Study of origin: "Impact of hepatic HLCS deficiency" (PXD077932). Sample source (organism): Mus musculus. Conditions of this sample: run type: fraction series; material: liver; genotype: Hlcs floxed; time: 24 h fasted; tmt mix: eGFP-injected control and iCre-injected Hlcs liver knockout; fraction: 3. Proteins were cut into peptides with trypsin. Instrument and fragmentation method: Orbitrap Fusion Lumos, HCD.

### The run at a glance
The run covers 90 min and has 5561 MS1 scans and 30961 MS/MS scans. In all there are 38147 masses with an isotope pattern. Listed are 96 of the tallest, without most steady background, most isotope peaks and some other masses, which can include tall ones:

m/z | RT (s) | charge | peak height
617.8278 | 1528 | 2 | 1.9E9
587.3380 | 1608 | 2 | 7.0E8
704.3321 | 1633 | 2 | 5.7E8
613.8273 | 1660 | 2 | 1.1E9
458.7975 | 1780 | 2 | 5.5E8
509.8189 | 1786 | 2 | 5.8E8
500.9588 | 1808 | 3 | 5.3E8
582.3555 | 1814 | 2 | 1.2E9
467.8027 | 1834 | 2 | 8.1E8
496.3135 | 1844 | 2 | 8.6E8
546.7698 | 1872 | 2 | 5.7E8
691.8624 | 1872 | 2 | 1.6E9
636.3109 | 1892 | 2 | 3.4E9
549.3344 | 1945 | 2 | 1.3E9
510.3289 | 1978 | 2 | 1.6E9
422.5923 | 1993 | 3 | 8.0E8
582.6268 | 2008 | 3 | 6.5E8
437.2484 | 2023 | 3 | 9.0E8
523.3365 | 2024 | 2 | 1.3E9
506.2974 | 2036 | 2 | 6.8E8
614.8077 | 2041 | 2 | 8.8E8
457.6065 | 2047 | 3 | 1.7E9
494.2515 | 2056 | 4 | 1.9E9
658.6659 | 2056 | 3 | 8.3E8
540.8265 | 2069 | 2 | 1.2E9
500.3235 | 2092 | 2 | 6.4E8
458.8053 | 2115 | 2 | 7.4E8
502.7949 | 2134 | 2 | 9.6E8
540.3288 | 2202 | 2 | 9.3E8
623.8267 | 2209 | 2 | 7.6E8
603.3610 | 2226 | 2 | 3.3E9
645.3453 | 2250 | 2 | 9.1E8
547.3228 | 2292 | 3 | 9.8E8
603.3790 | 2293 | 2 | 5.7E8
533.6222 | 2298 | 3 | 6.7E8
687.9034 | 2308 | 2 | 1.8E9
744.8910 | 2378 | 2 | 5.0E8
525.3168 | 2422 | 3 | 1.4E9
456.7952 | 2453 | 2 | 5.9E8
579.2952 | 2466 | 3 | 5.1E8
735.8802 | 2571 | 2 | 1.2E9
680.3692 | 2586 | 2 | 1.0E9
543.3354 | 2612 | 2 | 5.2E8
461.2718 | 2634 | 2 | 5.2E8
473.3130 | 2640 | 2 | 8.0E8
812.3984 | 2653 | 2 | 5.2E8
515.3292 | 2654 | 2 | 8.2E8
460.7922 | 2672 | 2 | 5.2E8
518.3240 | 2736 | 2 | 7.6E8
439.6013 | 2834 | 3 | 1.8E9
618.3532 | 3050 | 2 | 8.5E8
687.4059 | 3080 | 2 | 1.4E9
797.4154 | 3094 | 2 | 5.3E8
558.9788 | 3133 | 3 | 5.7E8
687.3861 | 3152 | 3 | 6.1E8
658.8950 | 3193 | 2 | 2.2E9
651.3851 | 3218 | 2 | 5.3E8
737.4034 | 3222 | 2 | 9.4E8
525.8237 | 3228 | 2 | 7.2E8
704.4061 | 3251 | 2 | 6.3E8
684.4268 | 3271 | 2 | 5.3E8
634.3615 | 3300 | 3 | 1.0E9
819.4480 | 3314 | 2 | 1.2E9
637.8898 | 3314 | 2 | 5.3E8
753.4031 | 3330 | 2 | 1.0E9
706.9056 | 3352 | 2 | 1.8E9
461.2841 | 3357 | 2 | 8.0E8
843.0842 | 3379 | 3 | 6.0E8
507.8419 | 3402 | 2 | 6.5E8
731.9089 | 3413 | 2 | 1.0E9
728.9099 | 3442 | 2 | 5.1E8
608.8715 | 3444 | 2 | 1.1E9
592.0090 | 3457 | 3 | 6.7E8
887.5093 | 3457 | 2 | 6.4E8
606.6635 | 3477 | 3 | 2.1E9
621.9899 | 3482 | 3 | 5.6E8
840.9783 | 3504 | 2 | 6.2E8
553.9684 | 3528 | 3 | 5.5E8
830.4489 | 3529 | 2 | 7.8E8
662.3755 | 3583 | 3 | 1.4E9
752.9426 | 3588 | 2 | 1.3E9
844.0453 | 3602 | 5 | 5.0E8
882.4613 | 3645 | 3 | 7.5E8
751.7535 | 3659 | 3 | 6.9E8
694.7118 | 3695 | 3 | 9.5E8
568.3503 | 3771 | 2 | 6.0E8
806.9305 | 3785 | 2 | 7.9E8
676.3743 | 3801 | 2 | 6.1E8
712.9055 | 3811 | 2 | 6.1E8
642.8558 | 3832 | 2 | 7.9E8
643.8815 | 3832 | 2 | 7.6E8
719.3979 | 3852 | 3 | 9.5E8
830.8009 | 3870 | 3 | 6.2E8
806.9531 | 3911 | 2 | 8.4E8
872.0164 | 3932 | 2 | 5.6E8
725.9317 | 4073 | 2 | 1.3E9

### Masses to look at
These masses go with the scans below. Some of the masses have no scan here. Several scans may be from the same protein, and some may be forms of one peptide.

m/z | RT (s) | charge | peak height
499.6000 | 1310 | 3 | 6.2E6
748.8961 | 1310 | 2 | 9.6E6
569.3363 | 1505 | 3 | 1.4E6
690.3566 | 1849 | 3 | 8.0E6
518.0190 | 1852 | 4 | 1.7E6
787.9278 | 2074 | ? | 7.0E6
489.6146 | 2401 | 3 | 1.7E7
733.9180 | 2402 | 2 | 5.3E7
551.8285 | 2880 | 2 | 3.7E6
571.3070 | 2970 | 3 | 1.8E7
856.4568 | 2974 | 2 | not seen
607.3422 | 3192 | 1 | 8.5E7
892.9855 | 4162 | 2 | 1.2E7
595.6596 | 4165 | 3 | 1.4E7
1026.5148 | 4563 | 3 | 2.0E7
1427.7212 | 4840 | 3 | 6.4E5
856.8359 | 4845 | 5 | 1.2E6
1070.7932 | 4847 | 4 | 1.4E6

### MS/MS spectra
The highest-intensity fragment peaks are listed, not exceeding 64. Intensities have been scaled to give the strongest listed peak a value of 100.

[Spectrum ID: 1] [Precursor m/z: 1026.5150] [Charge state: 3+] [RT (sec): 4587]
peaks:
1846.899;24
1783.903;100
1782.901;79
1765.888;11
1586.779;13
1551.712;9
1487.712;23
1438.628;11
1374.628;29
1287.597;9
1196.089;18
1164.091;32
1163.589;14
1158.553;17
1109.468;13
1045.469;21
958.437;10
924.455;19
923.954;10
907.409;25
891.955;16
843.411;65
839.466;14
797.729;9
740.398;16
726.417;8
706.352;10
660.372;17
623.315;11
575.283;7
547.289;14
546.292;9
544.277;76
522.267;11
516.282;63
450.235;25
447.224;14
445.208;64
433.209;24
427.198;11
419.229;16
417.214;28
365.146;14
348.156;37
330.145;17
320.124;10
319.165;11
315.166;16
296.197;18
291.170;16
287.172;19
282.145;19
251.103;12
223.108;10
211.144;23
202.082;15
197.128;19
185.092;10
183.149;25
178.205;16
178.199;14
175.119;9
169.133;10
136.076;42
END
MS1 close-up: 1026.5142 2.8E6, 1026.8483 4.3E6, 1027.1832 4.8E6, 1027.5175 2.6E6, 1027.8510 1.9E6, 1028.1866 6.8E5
Fragment matches: 175.119 -> y1 +R; 522.267 -> y4 +FAE; 623.315 -> y5 +T; 907.409 -> y7 +HM[+15.9949]; 1109.468 -> y9 +SD; 1438.628 -> y12 +SEL; 1551.712 -> y13 +L; 1846.899 -> y16 +PVV; 923.954 -> y16²⁺; 251.103 -> b2 +YS; 365.146 -> b4 +GG; 575.283 -> b6 +LP; 706.352 -> y6-CH4SO; 843.411 -> y7-CH4SO; 958.437 -> y8-CH4SO; 1045.469 -> y9-CH4SO; 1158.553 -> y10-CH4SO; 1287.597 -> y11-CH4SO; 1374.628 -> y12-CH4SO; 1487.712 -> y13-CH4SO; 1586.779 -> y14-CH4SO; 1782.901 -> y16-CH4SO; 891.955 -> y16-CH4SO²⁺; 223.108 -> a2; 547.289 -> a6; 136.076 -> immonium Y; 924.455 -> y16²⁺+i; 1783.903 -> y16-CH4SO+i
Matches:
#1 YSGGLPLPPSYVPVVLSELSDHM[+15.9949]TFAER (prob. 90%)

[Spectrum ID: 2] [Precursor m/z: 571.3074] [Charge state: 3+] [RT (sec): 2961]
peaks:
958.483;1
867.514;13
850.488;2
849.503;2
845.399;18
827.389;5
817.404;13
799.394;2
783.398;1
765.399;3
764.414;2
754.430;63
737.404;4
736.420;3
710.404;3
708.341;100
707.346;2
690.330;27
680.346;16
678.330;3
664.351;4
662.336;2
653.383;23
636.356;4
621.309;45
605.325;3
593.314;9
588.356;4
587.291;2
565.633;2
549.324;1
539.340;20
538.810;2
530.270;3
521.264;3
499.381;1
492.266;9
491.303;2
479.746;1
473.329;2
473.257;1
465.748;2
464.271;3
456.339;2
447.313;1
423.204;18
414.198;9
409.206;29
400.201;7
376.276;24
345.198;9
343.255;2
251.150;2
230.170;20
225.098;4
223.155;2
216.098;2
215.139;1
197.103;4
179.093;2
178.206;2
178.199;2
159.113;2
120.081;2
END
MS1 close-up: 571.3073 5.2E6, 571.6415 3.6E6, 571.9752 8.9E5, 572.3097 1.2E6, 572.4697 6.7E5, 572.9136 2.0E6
Fragment matches: 376.276 -> y1 +K[+229.1629]; 539.340 -> y2 +Y; 653.383 -> y3 +N; 754.430 -> y4 +T; 867.514 -> y5 +I; 345.198 -> b1 +[+229.1629]-D; 492.266 -> b2 +F; 621.309 -> b3 +E; 708.341 -> b4 +S; 845.399 -> b5 +H; 423.204 -> b5²⁺; 958.483 -> b6 +I; 479.746 -> b6²⁺; 530.270 -> b7²⁺ +T; 587.291 -> b8²⁺ +N; 636.356 -> y3-NH3; 736.420 -> y4-H2O; 737.404 -> y4-NH3; 849.503 -> y5-H2O; 850.488 -> y5-NH3; 690.330 -> b4-H2O; 827.389 -> b5-H2O; 414.198 -> b5-H2O²⁺; 521.264 -> b7-H2O²⁺; 464.271 -> a2; 593.314 -> a3; 680.346 -> a4; 817.404 -> a5; 565.633 -> parent-NH3³⁺; 197.103 -> int. SH-CO; 215.139 -> int. IT; 216.098 -> int. TN; 223.155 -> int. HI-CO; 225.098 -> int. SH; 251.150 -> int. HI; 120.081 -> immonium F; 230.170 -> whole tag
Matches:
#1 [+229.1629]-DFESHITNYK[+229.1629] (prob. 99%)

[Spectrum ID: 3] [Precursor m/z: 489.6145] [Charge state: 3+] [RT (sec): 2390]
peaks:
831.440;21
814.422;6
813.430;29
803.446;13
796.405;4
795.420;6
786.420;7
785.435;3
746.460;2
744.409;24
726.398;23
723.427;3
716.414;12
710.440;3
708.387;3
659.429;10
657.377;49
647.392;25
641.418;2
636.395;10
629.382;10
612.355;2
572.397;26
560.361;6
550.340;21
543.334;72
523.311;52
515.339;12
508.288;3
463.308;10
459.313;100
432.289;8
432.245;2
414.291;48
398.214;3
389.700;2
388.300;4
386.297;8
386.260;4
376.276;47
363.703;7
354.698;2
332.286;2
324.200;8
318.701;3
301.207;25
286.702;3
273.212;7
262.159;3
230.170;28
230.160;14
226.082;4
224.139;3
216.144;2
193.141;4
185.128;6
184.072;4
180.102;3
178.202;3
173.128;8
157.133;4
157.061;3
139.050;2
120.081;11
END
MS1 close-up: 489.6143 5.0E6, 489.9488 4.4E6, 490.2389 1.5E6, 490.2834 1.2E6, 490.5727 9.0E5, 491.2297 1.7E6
Fragment matches: 376.276 -> y1 +K[+229.1629]; 523.311 -> y2 +M[+15.9949]; 262.159 -> y2²⁺; 636.395 -> y3 +I; 318.701 -> y3²⁺; 723.427 -> y4 +S; 301.207 -> b1 +[+229.1629]-A; 414.291 -> b2 +L; 543.334 -> b3 +E; 657.377 -> b4 +N; 744.409 -> b5 +S; 831.440 -> b6 +S; 459.313 -> y2-CH4SO; 230.160 -> y2-CH4SO²⁺; 572.397 -> y3-CH4SO; 286.702 -> y3-CH4SO²⁺; 659.429 -> y4-CH4SO; 746.460 -> y5-CH4SO; 726.398 -> b5-H2O; 813.430 -> b6-H2O; 814.422 -> b6-NH3; 273.212 -> a1; 386.297 -> a2; 515.339 -> a3; 629.382 -> a4; 716.414 -> a5; 803.446 -> a6; 230.170 -> whole tag
Matches:
#1 [+229.1629]-ALENSSIM[+15.9949]K[+229.1629] (prob. 99%)

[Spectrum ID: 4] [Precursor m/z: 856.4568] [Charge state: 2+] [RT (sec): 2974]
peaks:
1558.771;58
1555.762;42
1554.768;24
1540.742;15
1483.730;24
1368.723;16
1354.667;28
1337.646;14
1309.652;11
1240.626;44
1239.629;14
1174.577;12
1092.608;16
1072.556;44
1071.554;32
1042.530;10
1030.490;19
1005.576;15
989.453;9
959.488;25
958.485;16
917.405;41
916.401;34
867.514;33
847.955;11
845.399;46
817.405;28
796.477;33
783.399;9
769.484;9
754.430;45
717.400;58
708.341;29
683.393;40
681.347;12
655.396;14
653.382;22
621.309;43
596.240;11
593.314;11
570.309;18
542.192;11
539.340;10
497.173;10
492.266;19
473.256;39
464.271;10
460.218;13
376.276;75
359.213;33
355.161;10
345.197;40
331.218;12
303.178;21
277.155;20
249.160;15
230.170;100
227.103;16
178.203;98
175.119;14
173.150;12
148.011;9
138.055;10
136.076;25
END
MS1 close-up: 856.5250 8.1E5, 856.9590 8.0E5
The same neutral mass as scan 2, in a different charge state and at about the same time. Recurring here: that scan's b4, b5, b6, y1, y2, y3, y4 and y5.
Fragment matches: 376.276 -> y1 +K[+229.1629]; 539.340 -> y2 +Y; 653.382 -> y3 +N; 754.430 -> y4 +T; 867.514 -> y5 +I; 345.197 -> b1 +[+229.1629]-D; 492.266 -> b2 +F; 621.309 -> b3 +E; 708.341 -> b4 +S; 845.399 -> b5 +H; 958.485 -> b6 +I; 464.271 -> a2; 593.314 -> a3; 817.405 -> a5; 136.076 -> immonium Y; 230.170 -> whole tag
Matches:
#1 [+229.1629]-DFESHITNYK[+229.1629] (prob. 99%)

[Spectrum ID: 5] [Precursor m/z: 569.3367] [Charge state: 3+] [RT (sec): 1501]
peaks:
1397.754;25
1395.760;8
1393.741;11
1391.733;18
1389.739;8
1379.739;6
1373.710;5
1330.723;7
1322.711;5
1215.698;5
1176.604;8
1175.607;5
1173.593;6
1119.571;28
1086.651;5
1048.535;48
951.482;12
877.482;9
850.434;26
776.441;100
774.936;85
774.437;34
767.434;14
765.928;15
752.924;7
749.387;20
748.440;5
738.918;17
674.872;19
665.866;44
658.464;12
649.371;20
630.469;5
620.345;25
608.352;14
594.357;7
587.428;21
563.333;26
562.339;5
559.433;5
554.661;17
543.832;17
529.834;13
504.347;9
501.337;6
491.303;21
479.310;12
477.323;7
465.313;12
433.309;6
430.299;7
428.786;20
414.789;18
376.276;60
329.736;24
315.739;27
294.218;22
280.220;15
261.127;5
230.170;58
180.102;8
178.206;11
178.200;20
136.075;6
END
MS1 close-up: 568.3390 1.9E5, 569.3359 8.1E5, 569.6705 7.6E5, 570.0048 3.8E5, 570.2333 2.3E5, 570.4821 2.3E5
Fragment matches: 376.276 -> y1 +K[+229.1629]; 491.303 -> y2 +D; 620.345 -> y3 +E; 749.387 -> y4 +E; 850.434 -> y5 +T; 951.482 -> y6 +T; 1048.535 -> y7 +P; 1119.571 -> y8 +A; 587.428 -> b1 +[+229.1629]-K[+229.1629]; 294.218 -> b1²⁺; 658.464 -> b2 +A; 329.736 -> b2²⁺; 428.786 -> b4²⁺ +PT; 479.310 -> b5²⁺ +T; 1086.651 -> b6 +E; 543.832 -> b6²⁺; 1215.698 -> b7 +E; 608.352 -> b7²⁺; 1330.723 -> b8 +D; 665.866 -> b8²⁺; 559.433 -> a1; 630.469 -> a2; 563.333 -> parent-H2O³⁺; 230.170 -> whole tag
Matches:
#1 [+229.1629]-K[+229.1629]APTTEEDK[+229.1629] (prob. 99%)

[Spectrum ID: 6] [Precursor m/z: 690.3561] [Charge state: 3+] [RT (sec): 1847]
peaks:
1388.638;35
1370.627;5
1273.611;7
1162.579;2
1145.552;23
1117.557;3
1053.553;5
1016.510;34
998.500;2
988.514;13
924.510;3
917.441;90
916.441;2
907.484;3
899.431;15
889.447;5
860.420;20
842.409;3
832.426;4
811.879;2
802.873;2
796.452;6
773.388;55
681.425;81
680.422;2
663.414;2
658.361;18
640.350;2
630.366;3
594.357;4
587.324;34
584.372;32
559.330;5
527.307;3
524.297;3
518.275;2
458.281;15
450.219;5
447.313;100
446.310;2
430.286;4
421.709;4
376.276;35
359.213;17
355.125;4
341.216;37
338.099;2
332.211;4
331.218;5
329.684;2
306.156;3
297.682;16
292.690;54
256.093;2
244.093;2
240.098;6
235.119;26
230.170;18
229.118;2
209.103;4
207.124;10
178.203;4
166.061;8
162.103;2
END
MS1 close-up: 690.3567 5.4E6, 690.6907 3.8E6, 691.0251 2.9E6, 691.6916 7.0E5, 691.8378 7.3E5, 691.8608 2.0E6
Fragment matches: 376.276 -> y1 +K[+229.1629]; 447.313 -> y2 +A; 584.372 -> y3 +H; 292.690 -> y3²⁺; 681.425 -> y4 +P; 341.216 -> y4²⁺; 796.452 -> y5 +D; 924.510 -> y6 +Q; 1053.553 -> y7 +E; 359.213 -> b1 +[+229.1629]-E; 458.281 -> b2 +V; 587.324 -> b3 +E; 658.361 -> b4 +A; 773.388 -> b5 +D; 860.420 -> b6 +S; 917.441 -> b7 +G; 1016.510 -> b8 +V; 1145.552 -> b9 +E; 1273.611 -> b10 +Q; 1388.638 -> b11 +D; 811.879 -> b13²⁺ +PH; 663.414 -> y4-H2O; 907.484 -> y6-NH3; 518.275 -> y7-H2O²⁺; 640.350 -> b4-H2O; 842.409 -> b6-H2O; 899.431 -> b7-H2O; 998.500 -> b8-H2O; 1370.627 -> b11-H2O; 802.873 -> b13-H2O²⁺; 331.218 -> a1; 430.286 -> a2; 559.330 -> a3; 630.366 -> a4; 832.426 -> a6; 889.447 -> a7; 988.514 -> a8; 1117.557 -> a9; 207.124 -> int. PH-CO; 209.103 -> int. HA; 229.118 -> int. VE; 235.119 -> int. PH; 244.093 -> int. QD; 306.156 -> int. PHA; 230.170 -> whole tag
Matches:
#1 [+229.1629]-EVEADSGVEQDPHAK[+229.1629] (prob. 99%)

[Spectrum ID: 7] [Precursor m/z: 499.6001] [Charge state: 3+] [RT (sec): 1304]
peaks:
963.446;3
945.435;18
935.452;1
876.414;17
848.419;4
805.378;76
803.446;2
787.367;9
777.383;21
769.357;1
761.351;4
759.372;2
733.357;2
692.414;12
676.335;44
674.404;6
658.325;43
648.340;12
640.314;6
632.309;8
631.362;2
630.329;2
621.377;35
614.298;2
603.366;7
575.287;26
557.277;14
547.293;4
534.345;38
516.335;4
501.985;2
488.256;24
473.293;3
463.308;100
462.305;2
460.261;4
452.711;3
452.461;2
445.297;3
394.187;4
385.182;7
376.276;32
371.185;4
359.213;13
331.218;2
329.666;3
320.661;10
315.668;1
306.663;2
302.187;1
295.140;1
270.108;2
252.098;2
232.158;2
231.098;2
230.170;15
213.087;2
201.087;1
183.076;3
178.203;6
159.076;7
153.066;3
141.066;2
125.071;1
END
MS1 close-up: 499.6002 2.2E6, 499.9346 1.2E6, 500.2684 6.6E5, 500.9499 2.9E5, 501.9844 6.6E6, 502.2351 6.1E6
Fragment matches: 376.276 -> y1 +K[+229.1629]; 463.308 -> y2 +S; 232.158 -> y2²⁺; 534.345 -> y3 +A; 621.377 -> y4 +S; 692.414 -> y5 +A; 359.213 -> b1 +[+229.1629]-E; 488.256 -> b2 +E; 575.287 -> b3 +S; 676.335 -> b4 +T; 805.378 -> b5 +E; 876.414 -> b6 +A; 963.446 -> b7 +S; 445.297 -> y2-H2O; 516.335 -> y3-H2O; 603.366 -> y4-H2O; 302.187 -> y4-H2O²⁺; 674.404 -> y5-H2O; 803.446 -> y6-H2O; 557.277 -> b3-H2O; 658.325 -> b4-H2O; 787.367 -> b5-H2O; 945.435 -> b7-H2O; 331.218 -> a1; 460.261 -> a2; 547.293 -> a3; 648.340 -> a4; 777.383 -> a5; 848.419 -> a6; 935.452 -> a7; 141.066 -> int. AS-H2O; 159.076 -> int. AS; 183.076 -> int. EA-H2O; 201.087 -> int. EA; 213.087 -> int. TE-H2O; 231.098 -> int. TE; 230.170 -> whole tag
Matches:
#1 [+229.1629]-EESTEASASK[+229.1629] (prob. 99%)

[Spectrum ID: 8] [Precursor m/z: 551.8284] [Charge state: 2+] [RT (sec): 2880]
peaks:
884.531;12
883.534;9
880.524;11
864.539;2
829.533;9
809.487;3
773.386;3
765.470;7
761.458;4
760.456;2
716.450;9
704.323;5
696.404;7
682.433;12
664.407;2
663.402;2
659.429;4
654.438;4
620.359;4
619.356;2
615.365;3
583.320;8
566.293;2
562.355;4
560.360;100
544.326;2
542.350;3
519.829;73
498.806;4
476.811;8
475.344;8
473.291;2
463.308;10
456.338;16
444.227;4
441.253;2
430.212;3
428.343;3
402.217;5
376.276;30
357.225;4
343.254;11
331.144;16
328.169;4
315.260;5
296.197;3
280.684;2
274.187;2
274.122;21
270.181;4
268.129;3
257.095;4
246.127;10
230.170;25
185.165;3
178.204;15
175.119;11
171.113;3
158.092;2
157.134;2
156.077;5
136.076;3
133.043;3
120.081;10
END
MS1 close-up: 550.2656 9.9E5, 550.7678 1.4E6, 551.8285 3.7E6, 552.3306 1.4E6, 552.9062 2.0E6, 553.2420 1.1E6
Fragment matches: 175.119 -> y1 +R; 274.187 -> y2 +V; 343.254 -> b1 +[+229.1629]-L; 456.338 -> b2 +L; 682.433 -> b4 +PE; 158.092 -> y1-NH3; 357.225 -> y3-CH4SO; 583.320 -> y5-CH4SO; 696.404 -> y6-CH4SO; 765.470 -> b5-CH4SO; 864.539 -> b6-CH4SO; 315.260 -> a1; 428.343 -> a2; 654.438 -> a4; 519.829 -> parent-CH4SO²⁺; 230.170 -> whole tag
Matches:
#1 [+229.1629]-LLPEM[+15.9949]VR (prob. 90%)

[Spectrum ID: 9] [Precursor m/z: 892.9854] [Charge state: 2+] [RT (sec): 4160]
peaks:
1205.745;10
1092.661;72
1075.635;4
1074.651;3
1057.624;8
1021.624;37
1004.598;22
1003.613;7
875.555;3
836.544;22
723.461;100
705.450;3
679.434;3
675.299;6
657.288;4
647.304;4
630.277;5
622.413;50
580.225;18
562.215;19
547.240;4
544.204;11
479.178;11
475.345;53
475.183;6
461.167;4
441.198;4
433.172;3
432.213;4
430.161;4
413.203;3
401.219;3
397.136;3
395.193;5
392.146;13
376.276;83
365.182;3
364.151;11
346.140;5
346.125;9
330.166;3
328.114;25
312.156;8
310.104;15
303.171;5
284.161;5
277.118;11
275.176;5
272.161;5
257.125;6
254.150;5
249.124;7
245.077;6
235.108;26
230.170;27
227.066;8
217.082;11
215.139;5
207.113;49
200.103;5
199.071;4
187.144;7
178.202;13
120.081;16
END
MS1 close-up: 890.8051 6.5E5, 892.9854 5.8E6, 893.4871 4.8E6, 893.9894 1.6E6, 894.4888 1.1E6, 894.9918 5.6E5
Fragment matches: 376.276 -> y1 +K[+229.1629]; 475.345 -> y2 +V; 622.413 -> y3 +F; 723.461 -> y4 +T; 836.544 -> y5 +I; 1021.624 -> y7 +QG; 1092.661 -> y8 +A; 1205.745 -> y9 +I; 235.108 -> b2 +SF; 364.151 -> b3 +E; 479.178 -> b4 +D; 580.225 -> b5 +T; 705.450 -> y4-H2O; 875.555 -> y6-H2O; 1003.613 -> y7-H2O; 1004.598 -> y7-NH3; 1074.651 -> y8-H2O; 1075.635 -> y8-NH3; 346.140 -> b3-H2O; 461.167 -> b4-H2O; 562.215 -> b5-H2O; 675.299 -> b6-H2O; 207.113 -> a2; 187.144 -> int. TI-CO; 199.071 -> int. DT-H2O; 200.103 -> int. AQ; 215.139 -> int. TI; 217.082 -> int. DT; 227.066 -> int. ED-H2O; 245.077 -> int. ED; 249.124 -> int. TF; 254.150 -> int. GIT-H2O; 257.125 -> int. AQG; 272.161 -> int. GIT; 277.118 -> int. FE; 312.156 -> int. DTI-H2O; 328.114 -> int. EDT-H2O; 330.166 -> int. DTI; 346.125 -> int. EDT; 392.146 -> int. FED; 120.081 -> immonium F; 230.170 -> whole tag
Matches:
#1 SFEDTIAQGITFVK[+229.1629] (prob. 99%)

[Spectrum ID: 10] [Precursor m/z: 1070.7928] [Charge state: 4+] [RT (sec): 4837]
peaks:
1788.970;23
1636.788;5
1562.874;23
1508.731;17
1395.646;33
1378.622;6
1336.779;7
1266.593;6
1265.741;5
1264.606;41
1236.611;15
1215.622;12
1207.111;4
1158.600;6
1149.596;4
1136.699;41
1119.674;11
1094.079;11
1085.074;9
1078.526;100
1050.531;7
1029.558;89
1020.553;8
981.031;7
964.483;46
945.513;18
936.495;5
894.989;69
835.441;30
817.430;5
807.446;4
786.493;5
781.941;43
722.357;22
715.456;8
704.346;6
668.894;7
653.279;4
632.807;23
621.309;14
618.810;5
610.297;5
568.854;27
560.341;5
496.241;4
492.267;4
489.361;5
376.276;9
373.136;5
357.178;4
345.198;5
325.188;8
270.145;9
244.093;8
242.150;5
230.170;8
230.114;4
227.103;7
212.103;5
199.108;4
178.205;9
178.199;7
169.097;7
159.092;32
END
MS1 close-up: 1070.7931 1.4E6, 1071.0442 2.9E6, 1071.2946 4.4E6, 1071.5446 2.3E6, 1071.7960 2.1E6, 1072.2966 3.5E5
Fragment matches: 376.276 -> y1 +K[+229.1629]; 489.361 -> y2 +L; 715.456 -> y4 +PE; 786.493 -> y5 +A; 1136.699 -> y8 +PPR; 568.854 -> y8²⁺; 1265.741 -> y9 +E; 1336.779 -> y10 +A; 668.894 -> y10²⁺; 1562.874 -> y12 +PE; 781.941 -> y12²⁺; 1788.970 -> y14 +PE; 894.989 -> y14²⁺; 945.513 -> y15²⁺ +T; 981.031 -> y16²⁺ +A; 1029.558 -> y17²⁺ +P; 1094.079 -> y18²⁺ +E; 1158.600 -> y19²⁺ +E; 1215.622 -> y20²⁺ +N; 345.198 -> b1 +[+229.1629]-D; 492.267 -> b2 +F; 621.309 -> b3 +E; 722.357 -> b4 +T; 835.441 -> b5 +L; 964.483 -> b6 +E; 1078.526 -> b7 +N; 1264.606 -> b8 +W; 1395.646 -> b9 +M; 1508.731 -> b10 +L; 1636.788 -> b11 +Q; 1119.674 -> y8-NH3; 560.341 -> y8-NH3²⁺; 1020.553 -> y17-H2O²⁺; 1085.074 -> y18-H2O²⁺; 1149.596 -> y19-H2O²⁺; 1207.111 -> y20-NH3²⁺; 704.346 -> b4-H2O; 817.430 -> b5-H2O; 1378.622 -> b9-NH3; 807.446 -> a5; 936.495 -> a6; 1050.531 -> a7; 1236.611 -> a8; 169.097 -> int. PA; 199.108 -> int. TP; 212.103 -> int. QT-H2O; 227.103 -> int. EP; 230.114 -> int. QT; 242.150 -> int. LQ; 244.093 -> int. EN; 270.145 -> int. PAT; 357.178 -> int. LEN; 373.136 -> int. NEE; 496.241 -> int. PATPE; 653.279 -> int. PEPEAE; 159.092 -> immonium W; 230.170 -> whole tag
Matches:
#1 [+229.1629]-DFETLENWMLQTLNEEPATPEPEAEPPRAPELK[+229.1629] (prob. 99%)

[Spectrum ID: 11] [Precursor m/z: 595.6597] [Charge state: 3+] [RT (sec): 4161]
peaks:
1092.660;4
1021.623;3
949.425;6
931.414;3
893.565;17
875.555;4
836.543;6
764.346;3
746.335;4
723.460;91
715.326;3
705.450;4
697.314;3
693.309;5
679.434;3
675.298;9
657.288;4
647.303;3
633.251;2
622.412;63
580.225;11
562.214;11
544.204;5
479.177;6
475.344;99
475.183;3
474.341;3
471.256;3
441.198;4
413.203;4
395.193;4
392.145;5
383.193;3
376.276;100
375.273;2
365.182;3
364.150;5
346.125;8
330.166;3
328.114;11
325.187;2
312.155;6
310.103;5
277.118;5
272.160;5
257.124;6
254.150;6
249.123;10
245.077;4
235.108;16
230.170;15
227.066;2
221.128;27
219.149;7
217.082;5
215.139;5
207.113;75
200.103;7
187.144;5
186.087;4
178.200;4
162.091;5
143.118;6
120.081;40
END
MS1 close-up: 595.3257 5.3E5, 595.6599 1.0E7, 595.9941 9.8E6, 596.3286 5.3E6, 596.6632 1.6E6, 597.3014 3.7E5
Same neutral mass as scan 9, in a different charge state and at about the same time. Recurring here: that scan's b5, y1, y2, y3, y4, y5, y7 and y8.
Fragment matches: 376.276 -> y1 +K[+229.1629]; 475.344 -> y2 +V; 622.412 -> y3 +F; 723.460 -> y4 +T; 836.543 -> y5 +I; 893.565 -> y6 +G; 1021.623 -> y7 +Q; 1092.660 -> y8 +A; 235.108 -> b2 +SF; 364.150 -> b3 +E; 479.177 -> b4 +D; 580.225 -> b5 +T; 693.309 -> b6 +I; 764.346 -> b7 +A; 949.425 -> b9 +QG; 705.450 -> y4-H2O; 875.555 -> y6-H2O; 562.214 -> b5-H2O; 675.298 -> b6-H2O; 746.335 -> b7-H2O; 931.414 -> b9-H2O; 207.113 -> a2; 186.087 -> int. QG; 187.144 -> int. TI-CO; 200.103 -> int. AQ; 215.139 -> int. TI; 217.082 -> int. DT; 221.128 -> int. TF-CO; 227.066 -> int. ED-H2O; 245.077 -> int. ED; 249.123 -> int. TF; 254.150 -> int. GIT-H2O; 257.124 -> int. AQG; 272.160 -> int. GIT; 277.118 -> int. FE; 312.155 -> int. DTI-H2O; 328.114 -> int. EDT-H2O; 330.166 -> int. DTI; 346.125 -> int. EDT; 392.145 -> int. FED; 120.081 -> immonium F; 230.170 -> whole tag
Matches:
#1 SFEDTIAQGITFVK[+229.1629] (prob. 99%)

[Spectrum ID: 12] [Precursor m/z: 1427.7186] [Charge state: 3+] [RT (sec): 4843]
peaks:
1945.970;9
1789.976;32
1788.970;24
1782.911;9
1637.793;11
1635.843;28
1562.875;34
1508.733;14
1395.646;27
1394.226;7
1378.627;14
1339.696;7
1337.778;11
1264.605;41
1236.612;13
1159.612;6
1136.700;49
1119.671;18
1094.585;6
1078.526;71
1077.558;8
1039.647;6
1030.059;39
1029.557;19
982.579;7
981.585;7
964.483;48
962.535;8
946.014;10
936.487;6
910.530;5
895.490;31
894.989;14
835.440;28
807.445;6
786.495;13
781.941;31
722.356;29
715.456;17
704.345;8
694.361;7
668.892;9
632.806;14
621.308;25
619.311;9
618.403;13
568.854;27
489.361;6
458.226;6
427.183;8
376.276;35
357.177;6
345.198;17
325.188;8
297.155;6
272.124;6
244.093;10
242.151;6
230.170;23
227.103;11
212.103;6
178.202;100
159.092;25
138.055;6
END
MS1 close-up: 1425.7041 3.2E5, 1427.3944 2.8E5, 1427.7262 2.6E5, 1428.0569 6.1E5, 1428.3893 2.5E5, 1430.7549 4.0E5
Fragment matches: 376.276 -> y1 +K[+229.1629]; 489.361 -> y2 +L; 618.403 -> y3 +E; 715.456 -> y4 +P; 786.495 -> y5 +A; 1039.647 -> y7 +PR; 1136.700 -> y8 +P; 568.854 -> y8²⁺; 668.892 -> y10²⁺ +AE; 1562.875 -> y12 +PE; 781.941 -> y12²⁺; 1788.970 -> y14 +PE; 894.989 -> y14²⁺; 1029.557 -> y17²⁺ +PAT; 345.198 -> b1 +[+229.1629]-D; 621.308 -> b3 +FE; 722.356 -> b4 +T; 835.440 -> b5 +L; 964.483 -> b6 +E; 1078.526 -> b7 +N; 1264.605 -> b8 +W; 1395.646 -> b9 +M; 1508.733 -> b10 +L; 1119.671 -> y8-NH3; 704.345 -> b4-H2O; 1378.627 -> b9-NH3; 694.361 -> a4; 807.445 -> a5; 936.487 -> a6; 1236.612 -> a8; 227.103 -> int. EP; 242.151 -> int. LQ; 244.093 -> int. EN; 357.177 -> int. LEN; 427.183 -> int. EEPA; 458.226 -> int. TLEN; 159.092 -> immonium W; 230.170 -> whole tag; 895.490 -> y14²⁺+i; 1030.059 -> y17²⁺+i; 1789.976 -> y14+i
Matches:
#1 [+229.1629]-DFETLENWMLQTLNEEPATPEPEAEPPRAPELK[+229.1629] selected as M+1 (prob. 50%)
#2 [+229.1629]-DFETLENWMLQTLN[+0.9840]EEPATPEPEAEPPRAPELK[+229.1629] (prob. 30%)
#3 [+229.1629]-DFETLENWMLQ[+0.9840]TLNEEPATPEPEAEPPRAPELK[+229.1629] (prob. 20%)
Either deamidation, or the instrument picked a heavier isotope.

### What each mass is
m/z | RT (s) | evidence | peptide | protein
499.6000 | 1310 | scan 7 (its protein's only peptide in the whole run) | [+229.1629]-EESTEASASK[+229.1629] | Hm13 (rests on one peptide)
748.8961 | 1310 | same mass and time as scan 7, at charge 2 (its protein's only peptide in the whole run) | [+229.1629]-EESTEASASK[+229.1629] | Hm13 (rests on one peptide)
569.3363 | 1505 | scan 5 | [+229.1629]-K[+229.1629]APTTEEDK[+229.1629] | Eif3c
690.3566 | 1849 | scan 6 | [+229.1629]-EVEADSGVEQDPHAK[+229.1629] | Txndc5
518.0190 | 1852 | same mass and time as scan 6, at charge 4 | [+229.1629]-EVEADSGVEQDPHAK[+229.1629] | Txndc5
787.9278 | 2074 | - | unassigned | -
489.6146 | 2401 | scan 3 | [+229.1629]-ALENSSIM[+15.9949]K[+229.1629] | Prodh
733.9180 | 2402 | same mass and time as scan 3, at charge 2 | [+229.1629]-ALENSSIM[+15.9949]K[+229.1629] | Prodh
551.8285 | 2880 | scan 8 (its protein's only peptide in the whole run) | [+229.1629]-LLPEM[+15.9949]VR | Pofut2 (rests on one peptide)
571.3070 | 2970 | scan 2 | [+229.1629]-DFESHITNYK[+229.1629] | Eif3c
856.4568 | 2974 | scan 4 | [+229.1629]-DFESHITNYK[+229.1629] | Eif3c
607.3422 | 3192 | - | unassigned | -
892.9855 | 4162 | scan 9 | SFEDTIAQGITFVK[+229.1629] | Txndc5
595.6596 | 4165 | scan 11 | SFEDTIAQGITFVK[+229.1629] | Txndc5
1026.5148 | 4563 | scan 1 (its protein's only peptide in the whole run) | YSGGLPLPPSYVPVVLSELSDHM[+15.9949]TFAER | Ugt2b1 (rests on one peptide)
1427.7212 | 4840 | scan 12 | [+229.1629]-DFETLENWMLQTLNEEPATPEPEAEPPRAPELK[+229.1629] selected as M+1 (uncertain) | Txndc5
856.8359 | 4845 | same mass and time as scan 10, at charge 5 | [+229.1629]-DFETLENWMLQTLNEEPATPEPEAEPPRAPELK[+229.1629] | Txndc5
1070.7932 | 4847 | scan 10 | [+229.1629]-DFETLENWMLQTLNEEPATPEPEAEPPRAPELK[+229.1629] | Txndc5

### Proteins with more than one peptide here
- Scans 2, 4 and 5: 2 peptides of Eukaryotic translation initiation factor 3 subunit C (Eif3c, Q8R1B4). These scans cover residues 151-160 and 257-265 of its 911 residues.
- Scans 6, 9, 10, 11 and 12: 3 peptides of Thioredoxin domain-containing protein 5 (Txndc5, Q91W90). These scans cover residues 35-49, 142-174 and 316-329 of its 417 residues.